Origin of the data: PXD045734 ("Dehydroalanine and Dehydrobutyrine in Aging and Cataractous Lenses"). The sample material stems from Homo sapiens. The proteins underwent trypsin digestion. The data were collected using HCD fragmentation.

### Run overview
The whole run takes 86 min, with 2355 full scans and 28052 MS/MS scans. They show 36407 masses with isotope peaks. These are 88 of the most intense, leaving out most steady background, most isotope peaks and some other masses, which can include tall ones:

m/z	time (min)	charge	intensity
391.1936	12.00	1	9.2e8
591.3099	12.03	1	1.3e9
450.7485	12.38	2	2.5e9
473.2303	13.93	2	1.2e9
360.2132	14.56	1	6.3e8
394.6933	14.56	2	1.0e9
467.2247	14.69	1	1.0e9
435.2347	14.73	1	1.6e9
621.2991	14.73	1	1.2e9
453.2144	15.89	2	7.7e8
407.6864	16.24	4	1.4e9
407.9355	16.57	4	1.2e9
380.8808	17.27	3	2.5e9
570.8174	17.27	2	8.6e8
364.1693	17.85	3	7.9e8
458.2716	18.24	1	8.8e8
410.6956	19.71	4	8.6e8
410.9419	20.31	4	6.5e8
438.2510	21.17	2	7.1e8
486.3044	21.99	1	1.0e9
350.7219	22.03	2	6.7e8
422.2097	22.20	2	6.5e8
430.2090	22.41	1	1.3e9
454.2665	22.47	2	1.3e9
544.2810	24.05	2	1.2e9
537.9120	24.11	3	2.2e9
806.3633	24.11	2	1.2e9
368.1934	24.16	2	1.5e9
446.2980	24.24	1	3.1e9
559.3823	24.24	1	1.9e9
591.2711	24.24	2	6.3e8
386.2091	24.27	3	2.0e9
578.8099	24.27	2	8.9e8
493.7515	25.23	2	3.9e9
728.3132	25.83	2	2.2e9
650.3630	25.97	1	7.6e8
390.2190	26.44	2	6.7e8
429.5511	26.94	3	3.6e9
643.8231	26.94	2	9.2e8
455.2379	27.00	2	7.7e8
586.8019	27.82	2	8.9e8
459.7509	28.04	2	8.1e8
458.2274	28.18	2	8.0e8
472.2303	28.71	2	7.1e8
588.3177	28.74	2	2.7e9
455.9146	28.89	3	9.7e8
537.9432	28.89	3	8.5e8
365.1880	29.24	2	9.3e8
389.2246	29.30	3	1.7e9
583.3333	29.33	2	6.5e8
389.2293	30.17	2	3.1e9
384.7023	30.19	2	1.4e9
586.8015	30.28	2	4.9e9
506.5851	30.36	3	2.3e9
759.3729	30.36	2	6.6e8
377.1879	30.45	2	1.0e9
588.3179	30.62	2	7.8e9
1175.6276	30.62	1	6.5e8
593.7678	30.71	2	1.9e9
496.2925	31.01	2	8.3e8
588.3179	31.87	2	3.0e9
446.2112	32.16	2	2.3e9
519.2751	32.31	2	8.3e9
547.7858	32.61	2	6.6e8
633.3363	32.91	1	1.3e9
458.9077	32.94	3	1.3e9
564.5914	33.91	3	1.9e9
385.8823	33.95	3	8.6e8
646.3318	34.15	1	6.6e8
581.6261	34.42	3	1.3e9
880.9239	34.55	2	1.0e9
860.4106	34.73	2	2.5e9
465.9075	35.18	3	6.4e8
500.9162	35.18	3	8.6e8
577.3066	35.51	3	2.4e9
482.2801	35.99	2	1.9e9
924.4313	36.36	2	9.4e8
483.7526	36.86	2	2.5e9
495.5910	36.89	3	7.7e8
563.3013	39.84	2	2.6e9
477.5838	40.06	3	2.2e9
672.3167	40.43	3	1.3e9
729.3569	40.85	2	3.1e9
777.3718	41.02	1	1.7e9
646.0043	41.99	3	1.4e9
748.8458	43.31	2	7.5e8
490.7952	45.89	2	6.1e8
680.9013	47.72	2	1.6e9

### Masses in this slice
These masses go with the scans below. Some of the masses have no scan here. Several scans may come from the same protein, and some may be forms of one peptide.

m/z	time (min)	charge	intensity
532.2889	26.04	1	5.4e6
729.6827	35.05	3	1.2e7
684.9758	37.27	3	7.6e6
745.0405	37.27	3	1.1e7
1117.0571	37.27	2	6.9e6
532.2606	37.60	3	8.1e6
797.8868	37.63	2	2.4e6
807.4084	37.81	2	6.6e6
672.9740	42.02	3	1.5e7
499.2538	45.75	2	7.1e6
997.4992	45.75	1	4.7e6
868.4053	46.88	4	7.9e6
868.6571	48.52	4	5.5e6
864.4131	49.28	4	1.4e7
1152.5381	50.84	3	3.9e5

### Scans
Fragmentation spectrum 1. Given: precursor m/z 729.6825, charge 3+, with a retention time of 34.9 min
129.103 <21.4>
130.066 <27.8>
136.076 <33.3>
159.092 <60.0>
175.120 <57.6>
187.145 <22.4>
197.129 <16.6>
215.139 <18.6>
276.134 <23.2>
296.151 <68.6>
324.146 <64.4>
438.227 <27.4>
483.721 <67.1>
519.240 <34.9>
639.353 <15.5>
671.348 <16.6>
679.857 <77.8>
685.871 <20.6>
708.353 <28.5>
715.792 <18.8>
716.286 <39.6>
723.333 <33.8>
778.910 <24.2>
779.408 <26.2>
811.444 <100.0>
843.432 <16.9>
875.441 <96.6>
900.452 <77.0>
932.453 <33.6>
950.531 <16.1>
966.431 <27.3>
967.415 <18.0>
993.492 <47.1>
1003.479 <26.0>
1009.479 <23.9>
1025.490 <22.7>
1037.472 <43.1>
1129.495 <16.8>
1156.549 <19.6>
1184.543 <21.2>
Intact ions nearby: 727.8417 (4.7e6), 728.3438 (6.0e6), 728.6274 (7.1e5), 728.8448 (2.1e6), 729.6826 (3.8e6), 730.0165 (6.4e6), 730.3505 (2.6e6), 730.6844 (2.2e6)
Peptide call: RHWNEWGAFQPQM[Oxidation]QSLR, good; alternatively RHWNEWGAFQP[Oxidation]QMQSLR, speculative
Positional isomers that this scan does not fully resolve.
Source protein: Beta-crystallin B1 (CRYBB1, P53674)
Ion assignments, assuming the first: 175.120 y1 +R; 875.441 y7; 438.227 y7++; 723.333 b5; 966.431 b7 +WG; 483.721 b7++; 1037.472 b8 +A; 519.240 b8++; 1184.543 b9 +F; 811.444 y7-CH4SO; 1009.479 a8; 1156.549 a9; 708.353 prec-CH4SO+++; 276.134 int. GAF; 159.092 Imm-W

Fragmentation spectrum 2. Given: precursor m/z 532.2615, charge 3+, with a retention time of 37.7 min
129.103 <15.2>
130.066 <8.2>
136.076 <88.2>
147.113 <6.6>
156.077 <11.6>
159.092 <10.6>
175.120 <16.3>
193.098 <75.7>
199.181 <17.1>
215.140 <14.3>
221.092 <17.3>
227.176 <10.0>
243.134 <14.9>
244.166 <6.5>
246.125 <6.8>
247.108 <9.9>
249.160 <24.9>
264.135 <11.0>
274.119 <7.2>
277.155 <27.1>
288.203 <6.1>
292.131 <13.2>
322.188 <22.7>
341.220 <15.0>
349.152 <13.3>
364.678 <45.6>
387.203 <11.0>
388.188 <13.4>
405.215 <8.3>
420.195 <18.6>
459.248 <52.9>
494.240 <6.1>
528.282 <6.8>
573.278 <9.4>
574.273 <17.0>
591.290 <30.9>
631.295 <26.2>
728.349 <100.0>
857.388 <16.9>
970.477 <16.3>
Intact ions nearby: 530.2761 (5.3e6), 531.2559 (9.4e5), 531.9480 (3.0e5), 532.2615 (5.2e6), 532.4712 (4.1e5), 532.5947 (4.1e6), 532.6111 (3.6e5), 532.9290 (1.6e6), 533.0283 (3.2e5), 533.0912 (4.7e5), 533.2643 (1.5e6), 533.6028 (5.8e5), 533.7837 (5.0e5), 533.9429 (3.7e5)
Peptide call: GYQYLLEPGDFRH, firm
Source protein: Beta-crystallin B1 (CRYBB1, P53674)
Ion assignments: 156.077 y1 +H; 459.248 y3 +FR; 574.273 y4 +D; 631.295 y5 +G; 728.349 y6 +P; 364.678 y6++; 857.388 y7 +E; 970.477 y8 +L; 221.092 b2 +GY; 349.152 b3 +Q; 420.195 y7-H2O++; 193.098 a2; 199.181 int. LL-CO; 215.140 int. LE-CO; 227.176 int. LL; 243.134 int. LE; 249.160 int. YL-CO; 264.135 int. YQ-CO; 277.155 int. YL; 292.131 int. YQ; 405.215 int. QYL; 573.278 int. PGDFR; 136.076 Imm-Y

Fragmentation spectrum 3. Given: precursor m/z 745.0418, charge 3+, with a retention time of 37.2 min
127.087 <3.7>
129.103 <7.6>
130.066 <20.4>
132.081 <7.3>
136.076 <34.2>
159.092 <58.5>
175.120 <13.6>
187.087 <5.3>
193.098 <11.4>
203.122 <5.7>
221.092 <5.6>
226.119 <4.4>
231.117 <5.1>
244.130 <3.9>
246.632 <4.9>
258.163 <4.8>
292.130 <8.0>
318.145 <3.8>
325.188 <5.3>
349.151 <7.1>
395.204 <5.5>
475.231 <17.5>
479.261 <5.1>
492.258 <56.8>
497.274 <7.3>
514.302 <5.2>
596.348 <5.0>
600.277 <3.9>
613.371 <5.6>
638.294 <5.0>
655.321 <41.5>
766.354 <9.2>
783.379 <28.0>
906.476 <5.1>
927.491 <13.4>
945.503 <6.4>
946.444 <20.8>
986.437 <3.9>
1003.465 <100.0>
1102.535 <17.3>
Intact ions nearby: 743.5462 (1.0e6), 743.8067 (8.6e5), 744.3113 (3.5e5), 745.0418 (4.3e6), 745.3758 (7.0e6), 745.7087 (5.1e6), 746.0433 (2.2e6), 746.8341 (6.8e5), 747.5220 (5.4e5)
Peptide call: VGSVK[Carbamyl]VSSGTWVGYQYPGYR, good
Source protein: Beta-crystallin B1 (CRYBB1, P53674)
Ion assignments: 175.120 y1 +R; 395.204 y3 +GY; 492.258 y4 +P; 246.632 y4++; 655.321 y5 +Y; 783.379 y6 +Q; 946.444 y7 +Y; 1003.465 y8 +G; 1102.535 y9 +V; 244.130 b3 +VGS; 514.302 b5 +VK[Carbamyl]; 613.371 b6 +V; 945.503 b10; 475.231 y4-NH3; 638.294 y5-NH3; 766.354 y6-NH3; 986.437 y8-NH3; 226.119 b3-H2O; 325.188 b4-H2O; 497.274 b5-NH3; 927.491 b10-H2O; 129.103 a2; 193.098 int. GY-CO; 221.092 int. GY; 292.130 int. YQ; 318.145 int. YPG; 349.151 int. GYQ; 136.076 Imm-Y; 159.092 Imm-W

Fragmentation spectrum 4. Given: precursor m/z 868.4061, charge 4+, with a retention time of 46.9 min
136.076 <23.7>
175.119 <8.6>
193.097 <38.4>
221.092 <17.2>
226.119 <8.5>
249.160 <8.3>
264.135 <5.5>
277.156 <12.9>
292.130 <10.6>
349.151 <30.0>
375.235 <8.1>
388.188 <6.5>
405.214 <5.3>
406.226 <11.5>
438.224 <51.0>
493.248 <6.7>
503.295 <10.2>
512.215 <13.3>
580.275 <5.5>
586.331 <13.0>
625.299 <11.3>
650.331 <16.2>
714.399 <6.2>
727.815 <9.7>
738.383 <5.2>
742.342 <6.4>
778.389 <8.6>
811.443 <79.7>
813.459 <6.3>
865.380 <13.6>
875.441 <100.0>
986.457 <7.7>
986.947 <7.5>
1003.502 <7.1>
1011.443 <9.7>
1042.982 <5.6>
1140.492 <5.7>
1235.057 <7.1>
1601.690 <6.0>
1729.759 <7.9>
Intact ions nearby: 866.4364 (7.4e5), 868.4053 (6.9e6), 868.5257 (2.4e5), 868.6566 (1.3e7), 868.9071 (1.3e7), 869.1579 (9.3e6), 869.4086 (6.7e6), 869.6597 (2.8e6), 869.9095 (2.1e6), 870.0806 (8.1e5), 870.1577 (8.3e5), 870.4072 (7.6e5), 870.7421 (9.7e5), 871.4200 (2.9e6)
Relative to scan 1, the neutral mass is about 1283.57 Da heavier. Shared peaks include that scan's y1, y7 and y7++.
Peptide call: GYQYLLEPGDFRHWN[Deamidated]EWGAFQPQM[Oxidation]QSLR, tentative; alternatively GYQYLLEPGDFR[Deamidated]HWNEWGAFQPQM[Oxidation]QSLR, speculative
Positional isomers that this scan does not fully resolve.
Source protein: Beta-crystallin B1 (CRYBB1, P53674), if the peptide is right
Ion assignments, assuming the first: 175.119 y1 +R; 375.235 y3 +SL; 503.295 y4 +Q; 650.331 y5 +M[Oxidation]; 778.389 y6 +Q; 875.441 y7 +P; 438.224 y7++; 1003.502 y8 +Q; 221.092 b2 +GY; 349.151 b3 +Q; 512.215 b4 +Y; 625.299 b5 +L; 738.383 b6 +L; 586.331 y5-CH4SO; 811.443 y7-CH4SO; 406.226 y7-CH4SO++; 493.248 y8-H2O++; 193.097 a2; 226.119 int. QP; 249.160 int. YL-CO; 264.135 int. YQ-CO; 277.156 int. YL; 292.130 int. YQ; 405.214 int. QYL; 136.076 Imm-Y

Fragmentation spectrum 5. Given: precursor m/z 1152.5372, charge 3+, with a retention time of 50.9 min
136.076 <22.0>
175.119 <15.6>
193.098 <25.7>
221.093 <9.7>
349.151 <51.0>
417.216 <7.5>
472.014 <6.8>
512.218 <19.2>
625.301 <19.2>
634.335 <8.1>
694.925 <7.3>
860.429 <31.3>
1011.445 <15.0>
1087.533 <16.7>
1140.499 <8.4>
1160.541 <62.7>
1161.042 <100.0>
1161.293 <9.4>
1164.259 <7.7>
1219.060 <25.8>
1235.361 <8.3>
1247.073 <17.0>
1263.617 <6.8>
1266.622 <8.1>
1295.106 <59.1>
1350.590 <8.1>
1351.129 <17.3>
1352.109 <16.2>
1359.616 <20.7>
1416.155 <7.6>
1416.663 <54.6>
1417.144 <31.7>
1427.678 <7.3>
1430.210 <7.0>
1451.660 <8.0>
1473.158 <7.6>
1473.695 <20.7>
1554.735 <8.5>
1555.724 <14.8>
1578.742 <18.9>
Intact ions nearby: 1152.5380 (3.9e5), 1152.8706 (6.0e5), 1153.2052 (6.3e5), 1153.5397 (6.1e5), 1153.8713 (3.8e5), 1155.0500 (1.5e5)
Relative to scan 2, this peptide measures about 1860.83 Da heavier. The peaks in common include that scan's b2 and b3. Moved by the same mass, divided by the ion's charge: that scan's y6++ to 1295.106 (y21++ here).
Peptide call: GYQYLLEPGDFRHWN[Deamidated]EWGAFQPQ[Deamidated]MQSLR, fair
Source protein: Beta-crystallin B1 (CRYBB1, P53674), if the peptide is right
Ion assignments: 175.119 y1 +R; 634.335 y5; 860.429 y7 +PQ[Deamidated]; 1263.617 y11; 1578.742 y13 +EW; 1160.541 y18++; 1295.106 y21++ +PGD; 1359.616 y22++ +E; 1416.155 y23++ +L; 221.093 b2 +GY; 349.151 b3 +Q; 512.218 b4 +Y; 625.301 b5 +L; 193.098 a2; 136.076 Imm-Y; 1161.042 y18++ isotope

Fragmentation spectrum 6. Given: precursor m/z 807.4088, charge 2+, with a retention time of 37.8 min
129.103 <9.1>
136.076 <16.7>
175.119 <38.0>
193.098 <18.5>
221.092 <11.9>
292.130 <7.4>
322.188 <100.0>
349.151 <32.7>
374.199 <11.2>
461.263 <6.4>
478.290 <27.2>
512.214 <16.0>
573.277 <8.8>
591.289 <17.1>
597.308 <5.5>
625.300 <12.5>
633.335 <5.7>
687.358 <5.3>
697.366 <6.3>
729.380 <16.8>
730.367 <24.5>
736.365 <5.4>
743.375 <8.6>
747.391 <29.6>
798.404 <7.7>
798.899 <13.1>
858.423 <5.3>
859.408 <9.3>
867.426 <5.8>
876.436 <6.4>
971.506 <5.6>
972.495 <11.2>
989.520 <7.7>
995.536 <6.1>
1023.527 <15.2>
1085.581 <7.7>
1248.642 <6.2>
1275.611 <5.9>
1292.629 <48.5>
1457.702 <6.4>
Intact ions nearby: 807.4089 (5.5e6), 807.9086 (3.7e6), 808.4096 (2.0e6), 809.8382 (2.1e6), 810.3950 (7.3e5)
Peptide call: RGYQYLLEPGDFR, fair
Source protein: Beta-crystallin B1 (CRYBB1, P53674), if the peptide is right
Ion assignments: 175.119 y1 +R; 322.188 y2 +F; 591.289 y5 +PGD; 1457.702 y12; 1023.527 b8; 1292.629 b11 +PGD; 573.277 y5-H2O; 1275.611 b11-NH3; 995.536 a8; 798.404 prec-H2O++; 798.899 prec-NH3++; 193.098 int. GY-CO; 221.092 int. GY; 292.130 int. YQ; 349.151 int. GYQ; 512.214 int. GYQY; 136.076 Imm-Y

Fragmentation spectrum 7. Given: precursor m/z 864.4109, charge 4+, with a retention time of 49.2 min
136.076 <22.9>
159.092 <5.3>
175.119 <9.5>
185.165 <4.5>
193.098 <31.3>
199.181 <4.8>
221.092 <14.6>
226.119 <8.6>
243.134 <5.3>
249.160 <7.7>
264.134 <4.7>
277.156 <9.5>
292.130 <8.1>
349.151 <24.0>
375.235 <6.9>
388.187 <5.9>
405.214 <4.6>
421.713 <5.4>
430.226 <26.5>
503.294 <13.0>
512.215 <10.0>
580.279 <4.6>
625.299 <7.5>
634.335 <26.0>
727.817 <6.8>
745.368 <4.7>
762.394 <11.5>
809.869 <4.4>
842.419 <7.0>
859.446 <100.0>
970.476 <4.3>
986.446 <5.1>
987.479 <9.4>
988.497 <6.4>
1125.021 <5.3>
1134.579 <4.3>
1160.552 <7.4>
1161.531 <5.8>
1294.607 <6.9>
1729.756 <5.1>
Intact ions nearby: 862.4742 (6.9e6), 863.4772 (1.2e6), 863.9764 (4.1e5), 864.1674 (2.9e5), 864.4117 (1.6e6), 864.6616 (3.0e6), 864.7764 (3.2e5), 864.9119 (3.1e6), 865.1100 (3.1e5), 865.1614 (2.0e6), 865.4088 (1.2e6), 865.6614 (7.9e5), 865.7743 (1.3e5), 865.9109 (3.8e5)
Peptide call: GYQYLLEPGDFRHWNEWGAFQPQMQSLR as its M+1 isotope, tentative; alternatively GYQYLLEPGDFRHWNEWGAFQ[Deamidated]PQMQSLR, speculative; alternatively GYQYLLEPGDFRHWN[Deamidated]EWGAFQPQMQSLR, speculative
Source protein: Beta-crystallin B1 (CRYBB1, P53674)
Ion assignments, assuming the first: 175.119 y1 +R; 375.235 y3 +SL; 503.294 y4 +Q; 634.335 y5 +M; 762.394 y6 +Q; 859.446 y7 +P; 430.226 y7++; 1134.579 y9 +FQ; 221.092 b2 +GY; 349.151 b3 +Q; 512.215 b4 +Y; 625.299 b5 +L; 1125.021 b18++; 745.368 y6-NH3; 842.419 y7-NH3; 421.713 y7-NH3++; 970.476 y8-NH3; 193.098 a2; 226.119 int. QP; 243.134 int. LE; 249.160 int. YL-CO; 264.134 int. YQ-CO; 277.156 int. YL; 292.130 int. YQ; 405.214 int. QYL; 136.076 Imm-Y; 159.092 Imm-W

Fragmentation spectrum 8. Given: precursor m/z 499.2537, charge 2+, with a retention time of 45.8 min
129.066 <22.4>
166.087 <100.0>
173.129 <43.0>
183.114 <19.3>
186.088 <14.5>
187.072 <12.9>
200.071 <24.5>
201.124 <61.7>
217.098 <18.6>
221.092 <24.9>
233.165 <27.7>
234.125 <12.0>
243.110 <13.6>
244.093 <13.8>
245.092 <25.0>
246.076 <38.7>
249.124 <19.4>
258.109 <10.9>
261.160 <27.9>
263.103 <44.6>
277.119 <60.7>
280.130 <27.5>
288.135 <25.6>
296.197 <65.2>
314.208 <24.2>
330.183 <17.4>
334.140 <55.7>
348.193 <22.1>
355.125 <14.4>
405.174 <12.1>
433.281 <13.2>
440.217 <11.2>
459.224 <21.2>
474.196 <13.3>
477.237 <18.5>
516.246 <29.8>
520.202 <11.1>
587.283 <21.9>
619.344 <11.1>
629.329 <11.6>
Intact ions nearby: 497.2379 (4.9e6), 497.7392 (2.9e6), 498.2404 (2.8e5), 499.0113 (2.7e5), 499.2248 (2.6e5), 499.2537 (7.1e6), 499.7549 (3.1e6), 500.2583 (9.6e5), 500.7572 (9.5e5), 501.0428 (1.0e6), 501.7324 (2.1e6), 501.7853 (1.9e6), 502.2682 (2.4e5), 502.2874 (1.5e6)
Peptide call: ISLFEGANF, firm
Source protein: Beta-crystallin B1 (CRYBB1, P53674)
Ion assignments: 166.087 y1 +F; 280.130 y2 +N; 201.124 b2 +IS; 314.208 b3 +L; 263.103 y2-NH3; 334.140 y3-NH3; 520.202 y5-NH3; 183.114 b2-H2O; 296.197 b3-H2O; 629.329 b6-H2O; 173.129 a2; 129.066 int. GA; 186.088 int. AN; 187.072 int. EG; 233.165 int. LF-CO; 243.110 int. GAN; 249.124 int. FE-CO; 258.109 int. EGA; 261.160 int. LF; 277.119 int. FE; 330.183 int. SLF-H2O; 348.193 int. SLF; 405.174 int. FEGA; 477.237 int. SLFE

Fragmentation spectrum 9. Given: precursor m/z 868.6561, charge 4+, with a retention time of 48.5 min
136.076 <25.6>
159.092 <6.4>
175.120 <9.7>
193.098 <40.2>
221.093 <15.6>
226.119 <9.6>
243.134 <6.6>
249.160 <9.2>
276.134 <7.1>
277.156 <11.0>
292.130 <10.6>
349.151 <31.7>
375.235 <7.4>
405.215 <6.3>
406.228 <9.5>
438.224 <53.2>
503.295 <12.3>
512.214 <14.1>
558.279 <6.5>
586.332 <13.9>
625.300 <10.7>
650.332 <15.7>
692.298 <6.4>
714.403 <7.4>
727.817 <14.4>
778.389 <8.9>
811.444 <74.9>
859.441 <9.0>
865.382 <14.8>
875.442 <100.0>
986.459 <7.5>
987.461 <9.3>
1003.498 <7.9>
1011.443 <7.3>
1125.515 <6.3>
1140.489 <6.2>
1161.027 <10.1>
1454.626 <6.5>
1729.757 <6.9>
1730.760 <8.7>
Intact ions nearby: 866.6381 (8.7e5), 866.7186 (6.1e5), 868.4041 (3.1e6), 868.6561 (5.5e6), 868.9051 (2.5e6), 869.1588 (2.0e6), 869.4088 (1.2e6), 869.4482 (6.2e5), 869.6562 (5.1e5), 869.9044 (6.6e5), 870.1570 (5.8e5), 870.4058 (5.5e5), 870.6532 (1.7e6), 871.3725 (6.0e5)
Peptide call: GYQYLLEPGDFRHWN[Deamidated]EWGAFQPQM[Oxidation]QSLR as its M+1 isotope, good
Source protein: Beta-crystallin B1 (CRYBB1, P53674)
Ion assignments: 175.120 y1 +R; 375.235 y3 +SL; 503.295 y4 +Q; 650.332 y5 +M[Oxidation]; 778.389 y6 +Q; 875.442 y7 +P; 438.224 y7++; 1003.498 y8 +Q; 221.093 b2 +GY; 349.151 b3 +Q; 512.214 b4 +Y; 625.300 b5 +L; 1125.515 b18++; 1161.027 b19++ +A; 586.332 y5-CH4SO; 811.444 y7-CH4SO; 406.228 y7-CH4SO++; 193.098 a2; 226.119 int. QP; 243.134 int. LE; 249.160 int. YL-CO; 276.134 int. FQ; 277.156 int. YL; 292.130 int. YQ; 405.215 int. QYL; 136.076 Imm-Y; 159.092 Imm-W

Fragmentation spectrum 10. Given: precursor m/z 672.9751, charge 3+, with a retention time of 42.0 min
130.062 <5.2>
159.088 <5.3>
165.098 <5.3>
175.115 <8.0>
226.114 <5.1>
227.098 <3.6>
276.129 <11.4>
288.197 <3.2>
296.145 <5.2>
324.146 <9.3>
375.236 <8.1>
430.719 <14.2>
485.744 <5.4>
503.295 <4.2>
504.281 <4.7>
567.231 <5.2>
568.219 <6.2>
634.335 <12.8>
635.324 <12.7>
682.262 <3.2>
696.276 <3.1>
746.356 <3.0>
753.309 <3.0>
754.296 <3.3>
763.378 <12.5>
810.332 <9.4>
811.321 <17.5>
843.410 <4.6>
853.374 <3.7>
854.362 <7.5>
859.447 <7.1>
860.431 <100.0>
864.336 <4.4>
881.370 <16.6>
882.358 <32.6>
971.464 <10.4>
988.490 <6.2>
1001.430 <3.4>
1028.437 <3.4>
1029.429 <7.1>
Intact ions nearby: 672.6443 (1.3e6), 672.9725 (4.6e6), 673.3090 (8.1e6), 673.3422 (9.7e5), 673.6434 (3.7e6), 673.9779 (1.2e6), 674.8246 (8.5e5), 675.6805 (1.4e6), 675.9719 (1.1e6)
Peptide call: HWN[Deamidated]EWGAFQPQ[Deamidated]MQSLR, tentative; alternatively HWN[Deamidated]EWGAFQPQMQ[Deamidated]SLR, tentative
Positional isomers that this scan does not fully resolve.
Source protein: Beta-crystallin B1 (CRYBB1, P53674)
Ion assignments, assuming the first: 375.236 y3 +SLR; 503.295 y4 +Q; 634.335 y5 +M; 763.378 y6 +Q[Deamidated]; 860.431 y7 +P; 430.719 y7++; 988.490 y8 +Q; 324.146 b2 +HW; 568.219 b4 +N[Deamidated]E; 754.296 b5 +W; 811.321 b6 +G; 882.358 b7 +A; 1029.429 b8 +F; 746.356 y6-NH3; 843.410 y7-NH3; 971.464 y8-NH3; 485.744 y8-H2O++; 864.336 b7-H2O; 854.362 a7; 1001.430 a8

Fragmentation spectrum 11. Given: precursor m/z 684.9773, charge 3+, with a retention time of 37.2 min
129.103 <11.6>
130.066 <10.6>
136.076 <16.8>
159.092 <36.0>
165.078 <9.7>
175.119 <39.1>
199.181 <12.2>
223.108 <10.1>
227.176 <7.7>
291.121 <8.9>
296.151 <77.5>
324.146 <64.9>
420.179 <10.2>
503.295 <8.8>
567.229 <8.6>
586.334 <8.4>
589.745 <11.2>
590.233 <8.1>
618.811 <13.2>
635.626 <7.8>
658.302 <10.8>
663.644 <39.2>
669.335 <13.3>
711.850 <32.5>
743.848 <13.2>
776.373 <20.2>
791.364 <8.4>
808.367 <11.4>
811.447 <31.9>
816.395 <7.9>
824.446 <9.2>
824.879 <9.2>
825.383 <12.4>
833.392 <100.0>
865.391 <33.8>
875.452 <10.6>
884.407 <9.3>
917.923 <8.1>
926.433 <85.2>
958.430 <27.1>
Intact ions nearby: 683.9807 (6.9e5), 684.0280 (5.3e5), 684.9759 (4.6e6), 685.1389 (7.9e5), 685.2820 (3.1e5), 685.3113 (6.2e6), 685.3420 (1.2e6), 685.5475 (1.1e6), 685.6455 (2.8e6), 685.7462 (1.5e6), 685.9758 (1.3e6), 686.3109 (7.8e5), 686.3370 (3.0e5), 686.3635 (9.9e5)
Peptide call: unidentified

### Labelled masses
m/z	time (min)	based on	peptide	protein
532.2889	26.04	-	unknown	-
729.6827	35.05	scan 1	RHWNEWGAFQPQM[Oxidation]QSLR (site uncertain)	CRYBB1
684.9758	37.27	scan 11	unknown	-
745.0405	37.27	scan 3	VGSVK[Carbamyl]VSSGTWVGYQYPGYR	CRYBB1
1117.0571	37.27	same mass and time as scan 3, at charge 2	VGSVK[Carbamyl]VSSGTWVGYQYPGYR	CRYBB1
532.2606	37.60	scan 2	GYQYLLEPGDFRH	CRYBB1
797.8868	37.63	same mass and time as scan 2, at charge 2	GYQYLLEPGDFRH	CRYBB1
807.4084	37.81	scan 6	RGYQYLLEPGDFR (uncertain)	CRYBB1, if the peptide is right
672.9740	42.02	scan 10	HWN[Deamidated]EWGAFQPQ[Deamidated]MQSLR (site uncertain)	CRYBB1
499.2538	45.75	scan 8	ISLFEGANF	CRYBB1
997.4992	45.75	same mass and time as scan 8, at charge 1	ISLFEGANF	CRYBB1
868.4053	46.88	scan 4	GYQYLLEPGDFRHWN[Deamidated]EWGAFQPQM[Oxidation]QSLR (uncertain)	CRYBB1, if the peptide is right
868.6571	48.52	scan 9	GYQYLLEPGDFRHWN[Deamidated]EWGAFQPQM[Oxidation]QSLR as its M+1 isotope	CRYBB1
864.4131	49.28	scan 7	GYQYLLEPGDFRHWNEWGAFQPQMQSLR as its M+1 isotope (modification uncertain)	CRYBB1
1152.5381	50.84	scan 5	GYQYLLEPGDFRHWN[Deamidated]EWGAFQPQ[Deamidated]MQSLR (uncertain)	CRYBB1, if the peptide is right

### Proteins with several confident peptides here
- Scans 1, 2, 3, 7, 8, 9 and 10: 6 peptides of Beta-crystallin B1 (CRYBB1, P53674). These scans cover residues 151-159 and 183-230 of its 252 residues. Scans 4, 5 and 6 may belong here too.